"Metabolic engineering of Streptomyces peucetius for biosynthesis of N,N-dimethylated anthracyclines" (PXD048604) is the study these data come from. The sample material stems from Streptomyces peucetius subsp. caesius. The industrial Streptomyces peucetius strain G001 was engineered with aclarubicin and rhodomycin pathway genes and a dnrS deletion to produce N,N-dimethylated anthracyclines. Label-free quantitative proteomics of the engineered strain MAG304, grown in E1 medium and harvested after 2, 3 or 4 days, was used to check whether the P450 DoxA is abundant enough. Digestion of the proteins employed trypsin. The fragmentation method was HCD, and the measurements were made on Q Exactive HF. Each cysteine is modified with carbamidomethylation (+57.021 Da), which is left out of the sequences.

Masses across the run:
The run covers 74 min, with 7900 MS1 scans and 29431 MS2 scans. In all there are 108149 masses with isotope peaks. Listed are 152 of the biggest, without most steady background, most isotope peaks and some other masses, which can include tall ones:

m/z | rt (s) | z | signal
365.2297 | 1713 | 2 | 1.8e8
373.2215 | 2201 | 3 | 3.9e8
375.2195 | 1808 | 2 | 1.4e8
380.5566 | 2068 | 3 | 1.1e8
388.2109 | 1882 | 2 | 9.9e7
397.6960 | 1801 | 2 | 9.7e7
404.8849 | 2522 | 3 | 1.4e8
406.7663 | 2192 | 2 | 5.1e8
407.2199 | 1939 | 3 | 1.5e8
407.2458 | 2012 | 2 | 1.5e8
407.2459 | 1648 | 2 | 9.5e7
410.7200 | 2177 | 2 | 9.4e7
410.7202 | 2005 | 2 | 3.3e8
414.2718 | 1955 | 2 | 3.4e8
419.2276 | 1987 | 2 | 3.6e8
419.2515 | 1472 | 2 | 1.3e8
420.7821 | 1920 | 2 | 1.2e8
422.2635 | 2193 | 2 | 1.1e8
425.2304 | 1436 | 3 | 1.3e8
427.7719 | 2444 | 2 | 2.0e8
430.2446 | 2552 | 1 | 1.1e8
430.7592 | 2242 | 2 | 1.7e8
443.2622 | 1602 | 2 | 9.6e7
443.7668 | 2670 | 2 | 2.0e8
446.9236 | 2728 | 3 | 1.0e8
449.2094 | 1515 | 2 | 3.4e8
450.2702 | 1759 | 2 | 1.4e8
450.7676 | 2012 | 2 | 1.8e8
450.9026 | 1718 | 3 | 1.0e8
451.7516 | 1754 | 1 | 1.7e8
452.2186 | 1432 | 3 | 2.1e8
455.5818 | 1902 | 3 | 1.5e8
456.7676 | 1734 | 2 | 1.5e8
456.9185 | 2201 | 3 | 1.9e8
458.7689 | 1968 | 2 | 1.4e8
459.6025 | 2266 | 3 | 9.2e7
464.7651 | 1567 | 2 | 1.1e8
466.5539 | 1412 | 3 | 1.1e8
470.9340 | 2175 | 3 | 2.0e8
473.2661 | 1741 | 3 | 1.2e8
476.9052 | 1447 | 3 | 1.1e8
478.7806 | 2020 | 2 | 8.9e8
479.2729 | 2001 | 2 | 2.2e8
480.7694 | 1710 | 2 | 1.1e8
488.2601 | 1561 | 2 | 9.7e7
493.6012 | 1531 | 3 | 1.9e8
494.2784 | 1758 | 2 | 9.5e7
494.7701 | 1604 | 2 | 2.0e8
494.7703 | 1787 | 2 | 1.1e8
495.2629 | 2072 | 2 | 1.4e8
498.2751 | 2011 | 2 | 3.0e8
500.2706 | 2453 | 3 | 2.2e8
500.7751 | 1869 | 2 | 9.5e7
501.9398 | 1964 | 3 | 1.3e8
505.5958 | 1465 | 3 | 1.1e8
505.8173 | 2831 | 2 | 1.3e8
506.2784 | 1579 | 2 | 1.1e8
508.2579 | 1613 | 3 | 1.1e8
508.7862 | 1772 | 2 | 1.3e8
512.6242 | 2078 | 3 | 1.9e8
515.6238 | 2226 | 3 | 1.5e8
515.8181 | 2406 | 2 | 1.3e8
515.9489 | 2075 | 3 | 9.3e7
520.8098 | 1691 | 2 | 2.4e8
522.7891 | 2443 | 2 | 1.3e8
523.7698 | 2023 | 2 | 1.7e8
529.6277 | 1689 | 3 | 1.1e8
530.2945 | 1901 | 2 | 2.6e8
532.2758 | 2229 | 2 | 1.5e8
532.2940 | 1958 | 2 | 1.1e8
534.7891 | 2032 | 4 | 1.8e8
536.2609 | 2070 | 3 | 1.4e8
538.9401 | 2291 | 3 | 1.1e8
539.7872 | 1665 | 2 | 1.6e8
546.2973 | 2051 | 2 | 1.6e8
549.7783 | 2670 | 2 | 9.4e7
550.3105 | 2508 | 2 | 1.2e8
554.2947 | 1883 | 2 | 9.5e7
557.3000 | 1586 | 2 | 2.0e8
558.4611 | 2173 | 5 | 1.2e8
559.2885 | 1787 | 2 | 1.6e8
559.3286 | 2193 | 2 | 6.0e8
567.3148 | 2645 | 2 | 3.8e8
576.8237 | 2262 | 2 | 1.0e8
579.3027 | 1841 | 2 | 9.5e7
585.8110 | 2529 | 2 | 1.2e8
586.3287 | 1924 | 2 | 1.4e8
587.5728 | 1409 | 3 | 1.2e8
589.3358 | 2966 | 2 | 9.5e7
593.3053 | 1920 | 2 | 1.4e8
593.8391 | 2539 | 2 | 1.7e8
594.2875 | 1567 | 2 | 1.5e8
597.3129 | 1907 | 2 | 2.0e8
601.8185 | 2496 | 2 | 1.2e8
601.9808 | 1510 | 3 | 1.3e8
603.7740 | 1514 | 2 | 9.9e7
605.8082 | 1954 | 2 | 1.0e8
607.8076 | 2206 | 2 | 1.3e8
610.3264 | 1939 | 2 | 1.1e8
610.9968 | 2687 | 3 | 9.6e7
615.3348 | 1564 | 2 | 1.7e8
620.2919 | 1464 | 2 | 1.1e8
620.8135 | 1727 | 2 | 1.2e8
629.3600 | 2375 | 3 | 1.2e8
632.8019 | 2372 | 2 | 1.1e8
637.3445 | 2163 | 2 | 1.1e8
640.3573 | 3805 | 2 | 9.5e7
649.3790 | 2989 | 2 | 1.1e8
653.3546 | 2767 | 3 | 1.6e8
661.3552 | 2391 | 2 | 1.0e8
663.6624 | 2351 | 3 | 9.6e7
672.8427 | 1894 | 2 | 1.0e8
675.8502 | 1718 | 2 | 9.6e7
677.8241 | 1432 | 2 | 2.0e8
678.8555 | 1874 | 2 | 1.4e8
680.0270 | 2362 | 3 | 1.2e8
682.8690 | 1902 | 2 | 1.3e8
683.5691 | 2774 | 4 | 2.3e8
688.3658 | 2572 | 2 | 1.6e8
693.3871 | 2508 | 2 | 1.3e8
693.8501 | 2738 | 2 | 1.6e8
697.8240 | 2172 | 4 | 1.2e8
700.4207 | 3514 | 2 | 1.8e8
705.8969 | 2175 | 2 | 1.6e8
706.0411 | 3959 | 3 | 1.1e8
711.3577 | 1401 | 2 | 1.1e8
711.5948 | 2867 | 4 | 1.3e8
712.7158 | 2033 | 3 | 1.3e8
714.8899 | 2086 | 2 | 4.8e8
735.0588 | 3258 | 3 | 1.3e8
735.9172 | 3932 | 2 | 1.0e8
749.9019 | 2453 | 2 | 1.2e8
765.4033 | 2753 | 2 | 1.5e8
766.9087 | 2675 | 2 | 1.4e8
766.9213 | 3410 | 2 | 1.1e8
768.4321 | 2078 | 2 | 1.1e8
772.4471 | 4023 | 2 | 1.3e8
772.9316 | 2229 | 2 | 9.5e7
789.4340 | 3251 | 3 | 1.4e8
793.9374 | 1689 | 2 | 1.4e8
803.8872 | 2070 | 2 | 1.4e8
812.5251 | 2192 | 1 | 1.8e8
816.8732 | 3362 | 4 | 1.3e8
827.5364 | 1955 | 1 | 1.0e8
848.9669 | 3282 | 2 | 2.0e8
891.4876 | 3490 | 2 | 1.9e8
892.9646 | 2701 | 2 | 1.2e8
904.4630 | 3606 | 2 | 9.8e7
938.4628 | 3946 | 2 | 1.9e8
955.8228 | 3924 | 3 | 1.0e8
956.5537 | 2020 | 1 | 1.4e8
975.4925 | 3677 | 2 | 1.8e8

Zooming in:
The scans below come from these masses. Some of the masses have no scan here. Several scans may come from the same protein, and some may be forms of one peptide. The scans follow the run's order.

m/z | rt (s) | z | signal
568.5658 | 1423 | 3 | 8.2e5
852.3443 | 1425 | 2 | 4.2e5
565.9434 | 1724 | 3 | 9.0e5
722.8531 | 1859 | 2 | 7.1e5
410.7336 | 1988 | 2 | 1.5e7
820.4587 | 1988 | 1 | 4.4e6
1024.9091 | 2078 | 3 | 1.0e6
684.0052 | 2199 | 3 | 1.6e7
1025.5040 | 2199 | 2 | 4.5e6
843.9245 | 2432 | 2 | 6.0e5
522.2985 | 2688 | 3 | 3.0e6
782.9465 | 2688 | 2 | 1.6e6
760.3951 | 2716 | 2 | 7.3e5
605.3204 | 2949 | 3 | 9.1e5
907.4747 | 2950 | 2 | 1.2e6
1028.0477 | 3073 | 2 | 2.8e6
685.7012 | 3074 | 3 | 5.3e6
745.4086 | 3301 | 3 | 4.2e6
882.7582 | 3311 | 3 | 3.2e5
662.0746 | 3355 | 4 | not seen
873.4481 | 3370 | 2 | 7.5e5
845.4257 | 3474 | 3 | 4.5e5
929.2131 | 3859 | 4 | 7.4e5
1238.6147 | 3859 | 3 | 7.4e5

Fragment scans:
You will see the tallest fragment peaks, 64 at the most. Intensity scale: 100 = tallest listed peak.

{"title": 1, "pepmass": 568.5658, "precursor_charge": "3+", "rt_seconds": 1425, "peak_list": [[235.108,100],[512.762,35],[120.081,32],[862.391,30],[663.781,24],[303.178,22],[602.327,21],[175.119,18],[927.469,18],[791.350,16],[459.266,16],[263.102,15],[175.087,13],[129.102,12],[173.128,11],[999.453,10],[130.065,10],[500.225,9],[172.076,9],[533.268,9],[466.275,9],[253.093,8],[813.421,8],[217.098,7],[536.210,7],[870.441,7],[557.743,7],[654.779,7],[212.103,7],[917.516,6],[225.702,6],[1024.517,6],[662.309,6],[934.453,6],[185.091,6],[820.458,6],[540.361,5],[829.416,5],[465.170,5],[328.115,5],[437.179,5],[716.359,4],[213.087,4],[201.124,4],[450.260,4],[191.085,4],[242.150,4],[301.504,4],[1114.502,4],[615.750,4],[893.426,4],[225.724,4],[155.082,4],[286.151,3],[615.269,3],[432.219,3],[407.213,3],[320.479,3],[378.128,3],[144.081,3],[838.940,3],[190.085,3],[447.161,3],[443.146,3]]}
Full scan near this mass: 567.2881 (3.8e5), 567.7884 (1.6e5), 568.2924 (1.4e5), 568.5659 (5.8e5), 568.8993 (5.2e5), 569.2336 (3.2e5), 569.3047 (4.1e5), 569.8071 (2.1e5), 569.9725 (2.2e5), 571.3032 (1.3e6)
Best match: DFDPDDHAEETEQR
P(correct): 0.99
Identified fragments: 175.119 y1; 303.178 y2; 432.219 y3; 533.268 y4; 662.309 y5; 791.350 y6; 862.391 y7; 999.453 y8; 500.225 y8 2+; 557.743 y9 2+; 663.781 y11 2+; 263.102 b2; 378.128 b3; 286.151 y2-NH3; 654.779 y11-H2O 2+; 235.108 a2; 185.091 internal DP-CO; 213.087 internal DP; 253.093 internal DH; 328.115 internal DPD; 465.170 internal PDDH; 536.210 internal PDDHA; 120.081 F immonium

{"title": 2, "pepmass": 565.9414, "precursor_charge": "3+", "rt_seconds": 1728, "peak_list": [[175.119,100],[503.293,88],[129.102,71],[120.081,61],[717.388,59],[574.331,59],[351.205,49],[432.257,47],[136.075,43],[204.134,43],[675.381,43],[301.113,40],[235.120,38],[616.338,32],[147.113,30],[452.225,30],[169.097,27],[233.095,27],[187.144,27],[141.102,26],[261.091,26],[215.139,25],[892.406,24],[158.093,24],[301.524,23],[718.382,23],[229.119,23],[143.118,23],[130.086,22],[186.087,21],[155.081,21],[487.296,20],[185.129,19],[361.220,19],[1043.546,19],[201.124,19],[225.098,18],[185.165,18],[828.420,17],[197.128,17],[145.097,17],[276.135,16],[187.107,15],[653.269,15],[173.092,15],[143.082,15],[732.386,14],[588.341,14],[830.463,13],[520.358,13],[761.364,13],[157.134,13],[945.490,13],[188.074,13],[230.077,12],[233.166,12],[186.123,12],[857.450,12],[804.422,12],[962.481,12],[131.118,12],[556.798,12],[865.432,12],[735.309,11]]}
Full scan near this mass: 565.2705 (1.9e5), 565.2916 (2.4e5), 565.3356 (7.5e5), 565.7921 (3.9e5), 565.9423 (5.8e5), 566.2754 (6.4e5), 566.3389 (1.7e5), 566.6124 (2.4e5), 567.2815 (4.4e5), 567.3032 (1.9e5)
Best match: MEAPHSPAAETAAASVR
P(correct): 0.99
Identified fragments: 175.119 y1; 361.220 y3; 432.257 y4; 503.293 y5; 574.331 y6; 675.381 y7; 804.422 y8; 1043.546 y11; 261.091 b2; 653.269 b6; 892.406 b9; 761.364 b16 2+; 158.093 y1-NH3; 857.450 y9-H2O; 233.095 a2

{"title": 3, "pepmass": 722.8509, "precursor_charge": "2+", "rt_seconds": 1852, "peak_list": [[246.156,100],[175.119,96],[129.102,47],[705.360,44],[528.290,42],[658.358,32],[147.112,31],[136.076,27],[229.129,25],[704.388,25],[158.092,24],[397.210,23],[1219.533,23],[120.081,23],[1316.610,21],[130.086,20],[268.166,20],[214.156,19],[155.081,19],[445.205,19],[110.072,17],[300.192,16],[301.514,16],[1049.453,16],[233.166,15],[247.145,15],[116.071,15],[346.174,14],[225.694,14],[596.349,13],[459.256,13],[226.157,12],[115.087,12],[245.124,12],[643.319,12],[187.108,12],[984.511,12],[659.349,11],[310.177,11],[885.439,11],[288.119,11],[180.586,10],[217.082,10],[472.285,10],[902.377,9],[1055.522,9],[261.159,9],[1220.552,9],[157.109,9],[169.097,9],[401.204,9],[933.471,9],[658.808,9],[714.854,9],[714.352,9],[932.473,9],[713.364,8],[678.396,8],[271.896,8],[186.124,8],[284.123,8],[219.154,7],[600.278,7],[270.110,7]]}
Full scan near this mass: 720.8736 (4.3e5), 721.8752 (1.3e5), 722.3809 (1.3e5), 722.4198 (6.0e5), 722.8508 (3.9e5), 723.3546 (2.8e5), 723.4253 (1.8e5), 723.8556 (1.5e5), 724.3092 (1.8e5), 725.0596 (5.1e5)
Best match: KPGLFSESSDSYK
P(correct): 0.99
From: Sporulation protein (OGH68_07775, A0ABY6I316)
Identified fragments: 147.112 y1; 310.177 y2; 397.210 y3; 902.377 y8; 1049.453 y9; 1316.610 y12; 658.808 y12 2+; 226.157 b2; 933.471 b9; 129.102 y1-H2O; 130.086 y1-NH3; 714.352 parent-NH3 2+; 268.166 internal PGL; 120.081 F immonium; 136.076 Y immonium; 714.854 parent-NH3 2+ M+1

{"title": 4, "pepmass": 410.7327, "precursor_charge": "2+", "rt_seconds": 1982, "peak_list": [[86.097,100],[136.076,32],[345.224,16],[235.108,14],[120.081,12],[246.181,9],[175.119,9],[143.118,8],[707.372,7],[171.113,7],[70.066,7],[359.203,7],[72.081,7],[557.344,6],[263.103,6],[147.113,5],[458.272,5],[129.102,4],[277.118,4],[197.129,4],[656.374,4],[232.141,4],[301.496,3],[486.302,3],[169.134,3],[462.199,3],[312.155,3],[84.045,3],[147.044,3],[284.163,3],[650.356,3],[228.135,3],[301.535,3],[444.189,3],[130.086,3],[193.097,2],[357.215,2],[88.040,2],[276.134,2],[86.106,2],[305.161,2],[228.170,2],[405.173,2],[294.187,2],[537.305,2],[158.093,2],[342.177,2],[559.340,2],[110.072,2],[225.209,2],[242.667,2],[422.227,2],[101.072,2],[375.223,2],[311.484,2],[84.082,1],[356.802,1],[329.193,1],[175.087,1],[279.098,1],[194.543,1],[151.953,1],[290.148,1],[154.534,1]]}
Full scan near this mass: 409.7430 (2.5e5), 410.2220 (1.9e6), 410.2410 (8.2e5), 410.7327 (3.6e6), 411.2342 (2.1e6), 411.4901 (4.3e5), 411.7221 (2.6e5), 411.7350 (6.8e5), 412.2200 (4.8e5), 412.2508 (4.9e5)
Best match: LGGAFEVK
P(correct): 0.99
From: Sporulation protein (OGH68_07775, A0ABY6I316)
Identified fragments: 147.113 y1; 246.181 y2; 375.223 y3; 650.356 y6; 707.372 y7; 171.113 b2; 228.135 b3; 129.102 y1-H2O; 130.086 y1-NH3; 228.170 y2-H2O; 357.215 y3-H2O; 143.118 a2; 276.134 internal GAF; 277.118 internal FE; 72.081 V immonium; 84.045 E-H2O immonium; 84.082 K-NH3 immonium; 86.097 L/I immonium; 120.081 F immonium

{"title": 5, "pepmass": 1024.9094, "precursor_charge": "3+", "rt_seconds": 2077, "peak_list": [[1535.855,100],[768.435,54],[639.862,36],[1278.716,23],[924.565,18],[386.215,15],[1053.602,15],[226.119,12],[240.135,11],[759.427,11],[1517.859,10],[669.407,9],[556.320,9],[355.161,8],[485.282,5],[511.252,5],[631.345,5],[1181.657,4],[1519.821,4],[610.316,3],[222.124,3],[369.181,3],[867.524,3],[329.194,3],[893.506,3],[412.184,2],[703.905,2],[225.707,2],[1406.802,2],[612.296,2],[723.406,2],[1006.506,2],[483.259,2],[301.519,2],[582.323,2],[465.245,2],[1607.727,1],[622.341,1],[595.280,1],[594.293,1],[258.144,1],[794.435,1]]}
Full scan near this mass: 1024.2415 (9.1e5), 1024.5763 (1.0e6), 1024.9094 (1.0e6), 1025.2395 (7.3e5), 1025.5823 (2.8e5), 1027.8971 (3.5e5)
Best match: none found

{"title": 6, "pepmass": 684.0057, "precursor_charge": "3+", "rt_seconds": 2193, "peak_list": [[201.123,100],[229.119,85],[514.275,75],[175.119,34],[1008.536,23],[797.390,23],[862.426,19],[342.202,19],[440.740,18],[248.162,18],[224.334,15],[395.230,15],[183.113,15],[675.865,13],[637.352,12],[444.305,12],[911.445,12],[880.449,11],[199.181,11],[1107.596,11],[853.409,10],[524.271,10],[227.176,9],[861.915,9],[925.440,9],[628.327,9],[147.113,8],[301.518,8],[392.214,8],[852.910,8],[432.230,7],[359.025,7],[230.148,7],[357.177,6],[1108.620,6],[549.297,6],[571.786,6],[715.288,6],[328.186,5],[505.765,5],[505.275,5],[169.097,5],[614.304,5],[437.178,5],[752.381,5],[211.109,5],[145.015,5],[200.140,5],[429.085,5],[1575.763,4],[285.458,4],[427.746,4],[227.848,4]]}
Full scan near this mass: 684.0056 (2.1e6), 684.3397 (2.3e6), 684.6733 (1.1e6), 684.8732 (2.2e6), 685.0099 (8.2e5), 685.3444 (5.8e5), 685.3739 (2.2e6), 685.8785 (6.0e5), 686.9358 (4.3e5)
Best match: VEVEGGDQEVKQDIEFTK
P(correct): 0.99
From: Sporulation protein (OGH68_07775, A0ABY6I316)
Identified fragments: 147.113 y1; 248.162 y2; 395.230 y3; 524.271 y4; 637.352 y5; 752.381 y6; 880.449 y7; 1008.536 y8; 1107.596 y9; 797.390 y14 2+; 861.915 y15 2+; 911.445 y16 2+; 229.119 b2; 328.186 b3; 230.148 y2-H2O; 862.426 y7-H2O; 1575.763 y14-H2O; 852.910 y15-H2O 2+; 853.409 y15-NH3 2+; 211.109 b2-H2O; 201.123 a2; 357.177 internal QEV

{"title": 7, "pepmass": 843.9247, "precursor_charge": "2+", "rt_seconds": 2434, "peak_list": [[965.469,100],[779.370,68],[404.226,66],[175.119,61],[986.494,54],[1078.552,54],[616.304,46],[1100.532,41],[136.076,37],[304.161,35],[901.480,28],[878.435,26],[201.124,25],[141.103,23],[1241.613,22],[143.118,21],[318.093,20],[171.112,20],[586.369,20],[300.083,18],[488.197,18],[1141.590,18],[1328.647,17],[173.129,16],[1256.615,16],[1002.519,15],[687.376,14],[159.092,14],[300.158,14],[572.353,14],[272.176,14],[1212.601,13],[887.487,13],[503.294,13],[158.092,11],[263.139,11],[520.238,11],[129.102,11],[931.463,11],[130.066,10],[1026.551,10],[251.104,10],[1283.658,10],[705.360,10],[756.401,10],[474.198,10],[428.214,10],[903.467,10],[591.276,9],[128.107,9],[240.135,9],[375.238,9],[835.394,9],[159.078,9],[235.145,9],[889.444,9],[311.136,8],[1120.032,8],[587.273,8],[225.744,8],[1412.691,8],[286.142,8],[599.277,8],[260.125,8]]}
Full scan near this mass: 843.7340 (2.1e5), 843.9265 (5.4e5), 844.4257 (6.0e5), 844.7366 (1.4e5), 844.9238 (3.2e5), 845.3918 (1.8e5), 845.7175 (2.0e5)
Best match: VTGTSYISVYPDGTAR
P(correct): 0.99
Identified fragments: 175.119 y1; 404.226 y4; 616.304 y6; 779.370 y7; 878.435 y8; 965.469 y9; 1078.552 y10; 1241.613 y11; 1328.647 y12; 201.124 b2; 158.092 y1-NH3; 599.277 y6-NH3; 240.135 b3-H2O; 428.214 b5-H2O; 591.276 b6-H2O; 173.129 a2; 159.078 internal TG; 235.145 internal VY-CO; 251.104 internal SY; 260.125 internal TGT; 263.139 internal VY; 136.076 Y immonium

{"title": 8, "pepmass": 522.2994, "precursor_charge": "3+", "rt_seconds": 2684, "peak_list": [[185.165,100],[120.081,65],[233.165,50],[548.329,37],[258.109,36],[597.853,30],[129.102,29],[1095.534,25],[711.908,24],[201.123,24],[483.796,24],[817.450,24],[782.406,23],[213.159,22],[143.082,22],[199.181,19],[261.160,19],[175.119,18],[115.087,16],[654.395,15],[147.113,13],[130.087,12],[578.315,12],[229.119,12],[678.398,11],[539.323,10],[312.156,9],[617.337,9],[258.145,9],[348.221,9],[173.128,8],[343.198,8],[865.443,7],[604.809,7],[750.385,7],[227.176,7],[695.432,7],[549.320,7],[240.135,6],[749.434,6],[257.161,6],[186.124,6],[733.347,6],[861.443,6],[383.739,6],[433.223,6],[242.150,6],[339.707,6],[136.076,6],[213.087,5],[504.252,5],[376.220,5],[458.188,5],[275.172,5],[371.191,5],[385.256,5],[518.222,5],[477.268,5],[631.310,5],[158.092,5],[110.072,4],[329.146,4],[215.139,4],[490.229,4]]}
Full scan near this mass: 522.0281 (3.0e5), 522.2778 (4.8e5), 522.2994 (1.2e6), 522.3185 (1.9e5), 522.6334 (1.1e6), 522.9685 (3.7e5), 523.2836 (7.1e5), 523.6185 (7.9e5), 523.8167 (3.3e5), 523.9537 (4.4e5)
Best match: AADLVESLAPGRPLR
P(correct): 0.99
Identified fragments: 175.119 y1; 385.256 y3; 695.432 y6; 348.221 y6 2+; 383.739 y7 2+; 483.796 y9 2+; 597.853 y11 2+; 654.395 y12 2+; 711.908 y13 2+; 143.082 b2; 258.109 b3; 371.191 b4; 158.092 y1-NH3; 339.707 y6-NH3 2+; 115.087 a2; 343.198 a4

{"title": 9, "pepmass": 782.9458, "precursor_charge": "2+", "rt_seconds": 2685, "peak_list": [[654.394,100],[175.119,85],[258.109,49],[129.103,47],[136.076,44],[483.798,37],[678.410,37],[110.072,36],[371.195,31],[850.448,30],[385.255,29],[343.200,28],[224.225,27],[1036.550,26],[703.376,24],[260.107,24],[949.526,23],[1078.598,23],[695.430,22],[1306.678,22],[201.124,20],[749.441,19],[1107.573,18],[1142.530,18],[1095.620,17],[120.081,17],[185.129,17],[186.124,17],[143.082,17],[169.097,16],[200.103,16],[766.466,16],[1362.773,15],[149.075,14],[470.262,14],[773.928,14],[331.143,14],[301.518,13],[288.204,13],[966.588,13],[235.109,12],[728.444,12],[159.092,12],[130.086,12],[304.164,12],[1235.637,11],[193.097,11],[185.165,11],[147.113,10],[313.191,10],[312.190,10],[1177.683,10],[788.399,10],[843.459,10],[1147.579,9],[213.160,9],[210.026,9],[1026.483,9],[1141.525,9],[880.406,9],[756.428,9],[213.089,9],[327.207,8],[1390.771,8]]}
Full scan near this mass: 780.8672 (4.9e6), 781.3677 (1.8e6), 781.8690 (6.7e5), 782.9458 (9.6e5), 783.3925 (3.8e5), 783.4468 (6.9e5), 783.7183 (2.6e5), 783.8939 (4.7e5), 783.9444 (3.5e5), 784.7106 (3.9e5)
The same neutral mass as scan 8, at another charge and at about the same time. Recurring here: scan 8's b2, b3, b4, y1, y3, y6, y9 2+ and y12 2+.
Best match: AADLVESLAPGRPLR
P(correct): 0.99
Identified fragments: 175.119 y1; 288.204 y2; 385.255 y3; 695.430 y6; 766.466 y7; 966.588 y9; 483.798 y9 2+; 1095.620 y10; 654.394 y12 2+; 143.082 b2; 258.109 b3; 371.195 b4; 470.262 b5; 1390.771 b14; 678.410 y6-NH3; 749.441 y7-NH3; 1078.598 y10-NH3; 1177.683 y11-NH3; 343.200 a4; 1362.773 a14; 169.097 internal AP; 185.129 internal LA; 185.165 internal LV-CO; 201.124 internal SL; 213.160 internal LV

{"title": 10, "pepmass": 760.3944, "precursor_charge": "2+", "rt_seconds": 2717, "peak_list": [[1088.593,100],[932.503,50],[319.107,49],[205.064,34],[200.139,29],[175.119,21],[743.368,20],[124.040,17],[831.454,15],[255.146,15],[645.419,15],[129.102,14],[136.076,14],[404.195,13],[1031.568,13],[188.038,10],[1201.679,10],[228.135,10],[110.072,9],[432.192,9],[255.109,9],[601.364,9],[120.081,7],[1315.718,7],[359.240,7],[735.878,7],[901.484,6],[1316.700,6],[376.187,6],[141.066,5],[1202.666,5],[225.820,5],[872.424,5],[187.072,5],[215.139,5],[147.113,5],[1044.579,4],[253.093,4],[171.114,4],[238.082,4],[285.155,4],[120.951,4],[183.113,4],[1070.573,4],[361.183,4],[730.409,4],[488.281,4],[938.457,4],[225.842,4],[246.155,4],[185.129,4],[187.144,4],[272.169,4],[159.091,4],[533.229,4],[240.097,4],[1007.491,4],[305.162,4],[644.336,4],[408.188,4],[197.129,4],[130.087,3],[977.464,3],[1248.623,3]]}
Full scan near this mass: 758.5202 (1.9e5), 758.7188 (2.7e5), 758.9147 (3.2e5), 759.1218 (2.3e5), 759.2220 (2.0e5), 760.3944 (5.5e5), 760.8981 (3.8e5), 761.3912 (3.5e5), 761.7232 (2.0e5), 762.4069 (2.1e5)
Best match: GM(+15.99)NIGVTTELEIAR
P(correct): 0.99
From: Sporulation protein (OGH68_07775, A0ABY6I316)
Identified fragments: 175.119 y1; 246.155 y2; 359.240 y3; 488.281 y4; 601.364 y5; 730.409 y6; 831.454 y7; 932.503 y8; 1031.568 y9; 1088.593 y10; 1201.679 y11; 1315.718 y12; 205.064 b2; 319.107 b3; 432.192 b4; 1070.573 y10-H2O; 141.066 b2-CH4SO; 255.109 b3-CH4SO; 404.195 a4; 171.114 internal IG; 185.129 internal IA; 200.139 internal NI-CO; 228.135 internal NI; 285.155 internal NIG

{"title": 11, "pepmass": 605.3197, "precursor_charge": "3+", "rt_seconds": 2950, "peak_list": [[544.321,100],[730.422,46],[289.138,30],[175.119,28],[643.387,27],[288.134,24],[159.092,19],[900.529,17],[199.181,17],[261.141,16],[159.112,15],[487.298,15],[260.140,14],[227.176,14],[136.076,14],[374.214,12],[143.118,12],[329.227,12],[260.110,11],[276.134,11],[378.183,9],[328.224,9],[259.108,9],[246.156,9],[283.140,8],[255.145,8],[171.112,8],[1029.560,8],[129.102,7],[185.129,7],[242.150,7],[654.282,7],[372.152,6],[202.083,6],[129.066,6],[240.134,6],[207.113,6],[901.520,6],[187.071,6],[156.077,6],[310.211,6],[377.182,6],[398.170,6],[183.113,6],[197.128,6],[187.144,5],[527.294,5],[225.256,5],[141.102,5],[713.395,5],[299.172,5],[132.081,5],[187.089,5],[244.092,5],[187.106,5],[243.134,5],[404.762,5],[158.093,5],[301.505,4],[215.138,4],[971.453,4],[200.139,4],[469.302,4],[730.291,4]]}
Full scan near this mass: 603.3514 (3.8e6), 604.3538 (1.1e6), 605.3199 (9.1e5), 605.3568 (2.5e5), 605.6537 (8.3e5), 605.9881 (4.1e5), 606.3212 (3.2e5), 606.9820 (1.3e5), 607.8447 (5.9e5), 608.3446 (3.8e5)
Best match: GGSVDQQIEGLSVGLQAR
P(correct): 0.99
From: Sporulation protein (OGH68_07775, A0ABY6I316)
Identified fragments: 175.119 y1; 246.156 y2; 374.214 y3; 487.298 y4; 544.321 y5; 643.387 y6; 730.422 y7; 900.529 y9; 1029.560 y10; 202.083 b3; 971.453 b10; 158.093 y1-NH3; 527.294 y5-NH3; 713.395 y7-NH3; 283.140 b4-H2O; 398.170 b5-H2O; 654.282 b7-H2O; 143.118 internal GL-CO; 159.112 internal SV-CO; 171.112 internal GL; 187.071 internal EG; 187.106 internal SV; 215.138 internal IE-CO; 242.150 internal QI; 243.134 internal IE; 244.092 internal DQ; 299.172 internal GLQ; 372.152 internal DQQ

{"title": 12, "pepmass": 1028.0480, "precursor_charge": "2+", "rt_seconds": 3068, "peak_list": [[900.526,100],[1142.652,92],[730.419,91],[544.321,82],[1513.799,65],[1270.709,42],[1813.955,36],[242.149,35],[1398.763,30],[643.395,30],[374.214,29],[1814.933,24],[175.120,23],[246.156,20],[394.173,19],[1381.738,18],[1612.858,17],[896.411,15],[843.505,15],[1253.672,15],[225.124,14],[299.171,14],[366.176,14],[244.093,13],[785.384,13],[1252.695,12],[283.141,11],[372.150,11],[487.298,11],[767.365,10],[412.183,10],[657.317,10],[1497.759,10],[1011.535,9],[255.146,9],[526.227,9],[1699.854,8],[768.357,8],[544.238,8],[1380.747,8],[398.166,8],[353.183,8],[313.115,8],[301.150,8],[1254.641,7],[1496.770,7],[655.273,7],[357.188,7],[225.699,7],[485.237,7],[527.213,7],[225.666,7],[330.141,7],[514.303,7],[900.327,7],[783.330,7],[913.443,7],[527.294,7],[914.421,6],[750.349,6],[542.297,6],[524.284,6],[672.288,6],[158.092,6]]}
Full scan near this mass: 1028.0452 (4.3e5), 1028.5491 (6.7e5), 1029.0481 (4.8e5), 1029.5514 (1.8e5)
Compared with scan 11, the neutral mass is about 241.14 Da heavier. The peaks in common include scan 11's y1, y2, y3, y4, y5, y6, y7 and y9. Shifted by that mass: scan 11's y10 to 1270.709 (y12 here).
Best match: IQGGSVDQQIEGLSVGLQAR
P(correct): 0.99
From: Sporulation protein (OGH68_07775, A0ABY6I316)
Identified fragments: 175.120 y1; 246.156 y2; 374.214 y3; 487.298 y4; 544.321 y5; 643.395 y6; 730.419 y7; 843.505 y8; 900.526 y9; 1142.652 y11; 1270.709 y12; 1398.763 y13; 1513.799 y14; 1612.858 y15; 1813.955 y18; 242.149 b2; 299.171 b3; 542.297 b6; 657.317 b7; 785.384 b8; 913.443 b9; 158.092 y1-NH3; 357.188 y3-NH3; 527.294 y5-NH3; 1252.695 y12-H2O; 1253.672 y12-NH3; 1380.747 y13-H2O; 1381.738 y13-NH3; 1496.770 y14-NH3; 225.124 b2-NH3; 524.284 b6-H2O; 767.365 b8-H2O; 768.357 b8-NH3; 896.411 b9-NH3; 244.093 internal DQ; 301.150 internal GGSV; 330.141 internal QGGS; 372.150 internal DQQ; 485.237 internal DQQI

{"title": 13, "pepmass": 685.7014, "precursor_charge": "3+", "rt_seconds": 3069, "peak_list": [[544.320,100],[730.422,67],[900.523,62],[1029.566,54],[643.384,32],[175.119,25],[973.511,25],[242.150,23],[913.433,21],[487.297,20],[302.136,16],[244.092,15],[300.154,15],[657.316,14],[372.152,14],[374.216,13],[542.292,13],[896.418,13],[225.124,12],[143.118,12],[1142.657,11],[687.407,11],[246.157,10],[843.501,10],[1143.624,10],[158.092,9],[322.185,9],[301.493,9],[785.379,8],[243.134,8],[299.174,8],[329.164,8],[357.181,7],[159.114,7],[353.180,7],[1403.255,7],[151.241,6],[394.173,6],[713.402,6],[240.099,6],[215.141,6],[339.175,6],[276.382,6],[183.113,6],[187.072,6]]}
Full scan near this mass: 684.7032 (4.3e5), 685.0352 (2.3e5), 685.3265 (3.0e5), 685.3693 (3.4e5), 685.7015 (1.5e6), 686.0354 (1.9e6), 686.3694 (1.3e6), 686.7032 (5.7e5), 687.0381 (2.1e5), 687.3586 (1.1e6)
The same neutral mass as scan 12, at another charge and at about the same time. The peaks in common include scan 12's y3, y4, y5, y6, y7, y8, y9 and y11.
Best match: IQGGSVDQQIEGLSVGLQAR
P(correct): 0.99
From: Sporulation protein (OGH68_07775, A0ABY6I316)
Identified fragments: 175.119 y1; 246.157 y2; 374.216 y3; 487.297 y4; 544.320 y5; 643.384 y6; 730.422 y7; 843.501 y8; 900.523 y9; 1029.566 y10; 1142.657 y11; 242.150 b2; 299.174 b3; 542.292 b6; 657.316 b7; 785.379 b8; 913.433 b9; 158.092 y1-NH3; 357.181 y3-NH3; 713.402 y7-NH3; 225.124 b2-NH3; 896.418 b9-NH3; 187.072 internal EG; 215.141 internal IE-CO; 243.134 internal IE; 244.092 internal DQ; 300.154 internal IEG; 302.136 internal SVD; 372.152 internal DQQ

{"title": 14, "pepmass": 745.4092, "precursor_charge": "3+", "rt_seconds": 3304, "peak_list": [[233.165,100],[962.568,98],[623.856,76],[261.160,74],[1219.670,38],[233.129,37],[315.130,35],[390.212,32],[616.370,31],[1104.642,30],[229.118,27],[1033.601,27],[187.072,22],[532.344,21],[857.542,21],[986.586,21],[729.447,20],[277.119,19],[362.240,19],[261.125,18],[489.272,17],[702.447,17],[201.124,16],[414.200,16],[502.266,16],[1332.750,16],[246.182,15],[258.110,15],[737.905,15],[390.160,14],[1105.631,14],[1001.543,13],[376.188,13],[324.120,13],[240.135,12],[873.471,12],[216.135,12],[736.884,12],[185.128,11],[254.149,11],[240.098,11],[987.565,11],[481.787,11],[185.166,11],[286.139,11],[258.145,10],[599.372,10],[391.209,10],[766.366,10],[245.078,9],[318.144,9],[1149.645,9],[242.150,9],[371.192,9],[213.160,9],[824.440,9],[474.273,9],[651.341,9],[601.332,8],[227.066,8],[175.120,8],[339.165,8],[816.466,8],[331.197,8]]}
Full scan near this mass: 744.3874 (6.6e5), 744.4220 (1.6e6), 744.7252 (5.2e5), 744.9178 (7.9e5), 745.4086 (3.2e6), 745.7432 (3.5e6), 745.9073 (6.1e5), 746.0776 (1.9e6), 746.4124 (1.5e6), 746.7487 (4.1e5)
Best match: LFEVVGEQIDAAPYGIAVSKK
P(correct): 0.99
Identified fragments: 362.240 y3; 532.344 y5; 702.447 y7; 962.568 y9; 481.787 y9 2+; 1033.601 y10; 1104.642 y11; 1219.670 y12; 1332.750 y13; 873.471 y17 2+; 261.160 b2; 489.272 b4; 601.332 y12-H2O 2+; 233.165 a2; 240.135 internal AAP; 242.150 internal GIA; 258.110 internal DAA; 258.145 internal AVS; 286.139 internal VGE; 315.130 internal GEQ; 318.144 internal PYG; 371.192 internal EQI; 376.188 internal FEV; 414.200 internal VGEQ; 502.266 internal PYGIA

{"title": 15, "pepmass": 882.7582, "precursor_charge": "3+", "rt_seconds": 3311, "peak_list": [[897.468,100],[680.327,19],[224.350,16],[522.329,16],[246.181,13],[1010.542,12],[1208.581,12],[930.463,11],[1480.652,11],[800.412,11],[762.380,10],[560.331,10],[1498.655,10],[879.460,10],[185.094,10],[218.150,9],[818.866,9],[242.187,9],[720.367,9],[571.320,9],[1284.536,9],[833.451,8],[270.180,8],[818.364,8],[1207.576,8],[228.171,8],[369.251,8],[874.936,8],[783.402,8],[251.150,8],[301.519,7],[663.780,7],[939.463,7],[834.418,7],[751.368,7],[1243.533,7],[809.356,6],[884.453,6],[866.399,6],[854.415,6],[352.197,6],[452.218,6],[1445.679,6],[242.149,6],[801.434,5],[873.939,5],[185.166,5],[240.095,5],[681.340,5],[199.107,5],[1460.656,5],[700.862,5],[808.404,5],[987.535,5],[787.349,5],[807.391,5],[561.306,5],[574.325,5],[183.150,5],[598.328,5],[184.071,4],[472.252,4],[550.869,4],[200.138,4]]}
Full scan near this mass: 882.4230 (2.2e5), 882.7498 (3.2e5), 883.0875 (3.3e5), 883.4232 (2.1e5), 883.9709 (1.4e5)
Best match: GCGPEGDHVFLDLTHLPPEQLDAK selected as M+1
P(correct): 0.90
Identified fragments: 218.150 y2; 574.325 y5; 800.412 y7; 897.468 y8; 1010.542 y9; 1284.536 b12; 1498.655 b14; 818.364 b15 2+; 200.138 y2-H2O; 783.402 y7-NH3; 879.460 y8-H2O; 1480.652 b14-H2O; 809.356 b15-H2O 2+; 352.197 internal LTH; 680.327 internal PPEQLD; 818.866 b15 2+ M+1

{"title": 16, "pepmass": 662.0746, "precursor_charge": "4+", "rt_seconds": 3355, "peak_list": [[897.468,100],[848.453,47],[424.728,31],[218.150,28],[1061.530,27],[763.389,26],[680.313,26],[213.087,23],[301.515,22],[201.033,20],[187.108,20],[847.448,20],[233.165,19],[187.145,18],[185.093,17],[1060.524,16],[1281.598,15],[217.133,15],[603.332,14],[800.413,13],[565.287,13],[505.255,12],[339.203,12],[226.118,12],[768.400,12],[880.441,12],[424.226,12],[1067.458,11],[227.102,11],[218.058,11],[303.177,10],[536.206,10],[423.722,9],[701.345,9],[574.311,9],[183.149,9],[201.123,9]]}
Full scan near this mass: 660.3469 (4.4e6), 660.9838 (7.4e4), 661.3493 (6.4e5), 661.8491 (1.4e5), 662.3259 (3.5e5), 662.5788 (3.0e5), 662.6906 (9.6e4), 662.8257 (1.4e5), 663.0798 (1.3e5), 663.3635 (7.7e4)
Best match: GCGPEGDHVFLDLTHLPPEQLDAK
P(correct): 0.60
Lower-ranked matches: other (0.40)
Identified fragments: 218.150 y2; 574.311 y5; 800.413 y7; 897.468 y8; 218.058 b2; 201.123 y2-NH3; 880.441 y8-NH3; 536.206 internal PEGDH

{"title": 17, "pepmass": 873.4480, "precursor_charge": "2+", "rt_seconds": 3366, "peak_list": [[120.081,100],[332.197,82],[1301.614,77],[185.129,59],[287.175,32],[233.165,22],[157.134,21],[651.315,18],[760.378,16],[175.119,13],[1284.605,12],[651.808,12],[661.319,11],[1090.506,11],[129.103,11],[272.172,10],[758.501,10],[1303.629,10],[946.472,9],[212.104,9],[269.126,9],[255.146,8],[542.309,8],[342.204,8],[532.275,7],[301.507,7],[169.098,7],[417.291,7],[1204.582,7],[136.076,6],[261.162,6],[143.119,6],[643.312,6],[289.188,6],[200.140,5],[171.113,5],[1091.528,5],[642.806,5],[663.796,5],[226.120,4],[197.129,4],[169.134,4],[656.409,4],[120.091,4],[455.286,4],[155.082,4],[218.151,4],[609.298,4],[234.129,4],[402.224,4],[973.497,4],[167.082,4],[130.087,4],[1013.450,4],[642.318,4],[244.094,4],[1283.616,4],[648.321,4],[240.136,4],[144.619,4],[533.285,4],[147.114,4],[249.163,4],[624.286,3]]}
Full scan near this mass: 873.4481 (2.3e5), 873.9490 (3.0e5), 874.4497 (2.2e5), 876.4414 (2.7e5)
Best match: ALFIPNGSWVENEAAK
P(correct): 0.99
Identified fragments: 147.114 y1; 218.151 y2; 289.188 y3; 532.275 y5; 661.319 y6; 760.378 y7; 946.472 y8; 1090.506 y10; 1204.582 y11; 1301.614 y12; 651.315 y12 2+; 185.129 b2; 332.197 b3; 129.103 y1-H2O; 130.087 y1-NH3; 200.140 y2-H2O; 643.312 y6-H2O; 1283.616 y12-H2O; 1284.605 y12-NH3; 642.806 y12-NH3 2+; 157.134 a2; 212.104 internal PN; 233.165 internal LF-CO; 244.094 internal EN; 261.162 internal LF; 269.126 internal PNG; 120.081 F immonium

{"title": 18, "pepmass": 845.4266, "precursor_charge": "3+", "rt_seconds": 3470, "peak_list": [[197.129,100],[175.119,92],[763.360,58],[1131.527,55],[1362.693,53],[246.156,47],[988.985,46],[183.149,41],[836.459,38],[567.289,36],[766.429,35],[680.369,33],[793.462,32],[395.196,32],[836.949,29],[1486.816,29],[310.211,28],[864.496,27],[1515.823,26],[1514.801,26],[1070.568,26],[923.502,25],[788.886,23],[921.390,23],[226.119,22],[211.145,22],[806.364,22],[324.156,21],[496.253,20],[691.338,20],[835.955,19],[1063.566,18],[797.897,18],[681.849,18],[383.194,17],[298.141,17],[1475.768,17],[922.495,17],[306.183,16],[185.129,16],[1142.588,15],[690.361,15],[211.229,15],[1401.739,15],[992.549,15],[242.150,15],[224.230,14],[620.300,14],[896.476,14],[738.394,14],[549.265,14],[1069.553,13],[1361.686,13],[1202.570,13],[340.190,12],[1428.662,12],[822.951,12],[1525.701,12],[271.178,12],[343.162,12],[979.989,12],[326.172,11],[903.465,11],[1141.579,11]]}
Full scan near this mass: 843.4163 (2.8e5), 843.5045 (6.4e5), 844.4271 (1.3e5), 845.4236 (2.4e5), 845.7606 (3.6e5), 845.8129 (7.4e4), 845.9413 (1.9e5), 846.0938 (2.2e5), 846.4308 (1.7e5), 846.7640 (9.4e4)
Best match: LGAATWALPQPPEAPLDDAASTDAR
P(correct): 0.99
Identified fragments: 175.119 y1; 246.156 y2; 549.265 y5; 620.300 y6; 691.338 y7; 806.364 y8; 921.390 y9; 1131.527 y11; 1202.570 y12; 1428.662 y14; 1525.701 y15; 763.360 y15 2+; 242.150 b3; 766.429 b8-H2O; 298.141 internal PEA; 324.156 internal PPE; 326.172 internal PLD

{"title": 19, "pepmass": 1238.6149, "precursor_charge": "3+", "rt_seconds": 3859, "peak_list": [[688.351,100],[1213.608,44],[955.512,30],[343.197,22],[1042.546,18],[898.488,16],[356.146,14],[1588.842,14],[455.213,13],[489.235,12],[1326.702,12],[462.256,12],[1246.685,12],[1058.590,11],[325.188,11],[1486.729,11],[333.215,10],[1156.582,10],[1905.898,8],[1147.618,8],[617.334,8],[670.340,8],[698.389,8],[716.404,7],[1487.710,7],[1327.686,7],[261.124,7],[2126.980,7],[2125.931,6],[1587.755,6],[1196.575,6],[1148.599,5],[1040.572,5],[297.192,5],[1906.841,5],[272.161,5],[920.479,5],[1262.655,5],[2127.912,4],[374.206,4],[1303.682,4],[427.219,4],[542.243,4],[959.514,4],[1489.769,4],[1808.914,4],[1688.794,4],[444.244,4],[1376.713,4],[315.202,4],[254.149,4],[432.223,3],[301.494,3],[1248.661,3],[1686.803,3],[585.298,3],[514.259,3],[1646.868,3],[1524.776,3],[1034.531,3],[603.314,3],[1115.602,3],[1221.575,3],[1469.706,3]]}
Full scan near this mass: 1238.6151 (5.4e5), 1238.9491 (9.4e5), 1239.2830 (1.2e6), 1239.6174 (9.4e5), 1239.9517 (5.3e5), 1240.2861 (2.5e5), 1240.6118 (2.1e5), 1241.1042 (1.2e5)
Best match: AGLTPYLDKVGFNLVGYGCTTCIGNSGPLPEEVSK
P(correct): 0.99
Identified fragments: 333.215 y3; 462.256 y4; 688.351 y6; 898.488 y8; 955.512 y9; 1042.546 y10; 1156.582 y11; 1213.608 y12; 1326.702 y13; 1486.729 y14; 1587.755 y15; 1688.794 y16; 1905.898 y18; 2125.931 y20; 343.197 b4; 603.314 b6; 716.404 b7; 959.514 b9; 1058.590 b10; 1115.602 b11; 1262.655 b12; 1376.713 b13; 1588.842 b15; 315.202 y3-H2O; 444.244 y4-H2O; 670.340 y6-H2O; 1196.575 y12-NH3; 1469.706 y14-NH3; 325.188 b4-H2O; 585.298 b6-H2O; 698.389 b7-H2O; 1040.572 b10-H2O; 254.149 internal GLT-H2O; 261.124 internal PY; 272.161 internal GLT; 356.146 internal PEE; 374.206 internal PYL; 432.223 internal GFNL; 455.213 internal PEEV; 489.235 internal PYLD; 542.243 internal PEEVS

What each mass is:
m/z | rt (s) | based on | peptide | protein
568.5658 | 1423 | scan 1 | DFDPDDHAEETEQR | -
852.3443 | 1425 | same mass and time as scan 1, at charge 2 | DFDPDDHAEETEQR | -
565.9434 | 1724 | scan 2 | MEAPHSPAAETAAASVR | -
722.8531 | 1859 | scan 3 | KPGLFSESSDSYK | Sporulation protein (A0ABY6I316)
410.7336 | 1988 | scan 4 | LGGAFEVK | Sporulation protein (A0ABY6I316)
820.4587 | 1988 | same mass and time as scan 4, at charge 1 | LGGAFEVK | Sporulation protein (A0ABY6I316)
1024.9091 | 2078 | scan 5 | unassigned | -
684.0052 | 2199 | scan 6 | VEVEGGDQEVKQDIEFTK | Sporulation protein (A0ABY6I316)
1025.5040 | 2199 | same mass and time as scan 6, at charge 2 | VEVEGGDQEVKQDIEFTK | Sporulation protein (A0ABY6I316)
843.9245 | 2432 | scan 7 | VTGTSYISVYPDGTAR | -
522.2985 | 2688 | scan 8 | AADLVESLAPGRPLR | -
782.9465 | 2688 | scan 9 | AADLVESLAPGRPLR | -
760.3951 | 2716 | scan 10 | GM(+15.99)NIGVTTELEIAR | Sporulation protein (A0ABY6I316)
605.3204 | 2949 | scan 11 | GGSVDQQIEGLSVGLQAR | Sporulation protein (A0ABY6I316)
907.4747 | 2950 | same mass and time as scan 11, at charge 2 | GGSVDQQIEGLSVGLQAR | Sporulation protein (A0ABY6I316)
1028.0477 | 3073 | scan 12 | IQGGSVDQQIEGLSVGLQAR | Sporulation protein (A0ABY6I316)
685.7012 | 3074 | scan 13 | IQGGSVDQQIEGLSVGLQAR | Sporulation protein (A0ABY6I316)
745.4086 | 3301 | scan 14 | LFEVVGEQIDAAPYGIAVSKK | -
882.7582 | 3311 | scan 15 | GCGPEGDHVFLDLTHLPPEQLDAK selected as M+1 | -
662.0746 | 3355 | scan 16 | GCGPEGDHVFLDLTHLPPEQLDAK (uncertain) | -
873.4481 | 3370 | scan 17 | ALFIPNGSWVENEAAK | -
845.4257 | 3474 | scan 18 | LGAATWALPQPPEAPLDDAASTDAR | -
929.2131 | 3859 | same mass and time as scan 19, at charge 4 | AGLTPYLDKVGFNLVGYGCTTCIGNSGPLPEEVSK | -
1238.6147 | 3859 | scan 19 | AGLTPYLDKVGFNLVGYGCTTCIGNSGPLPEEVSK | -

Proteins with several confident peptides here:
- Scans 3, 4, 6, 10, 11, 12 and 13: 6 peptides of Sporulation protein (OGH68_07775, A0ABY6I316). These scans cover residues 38-75, 78-85, 114-127 and 216-228 of its 260 residues.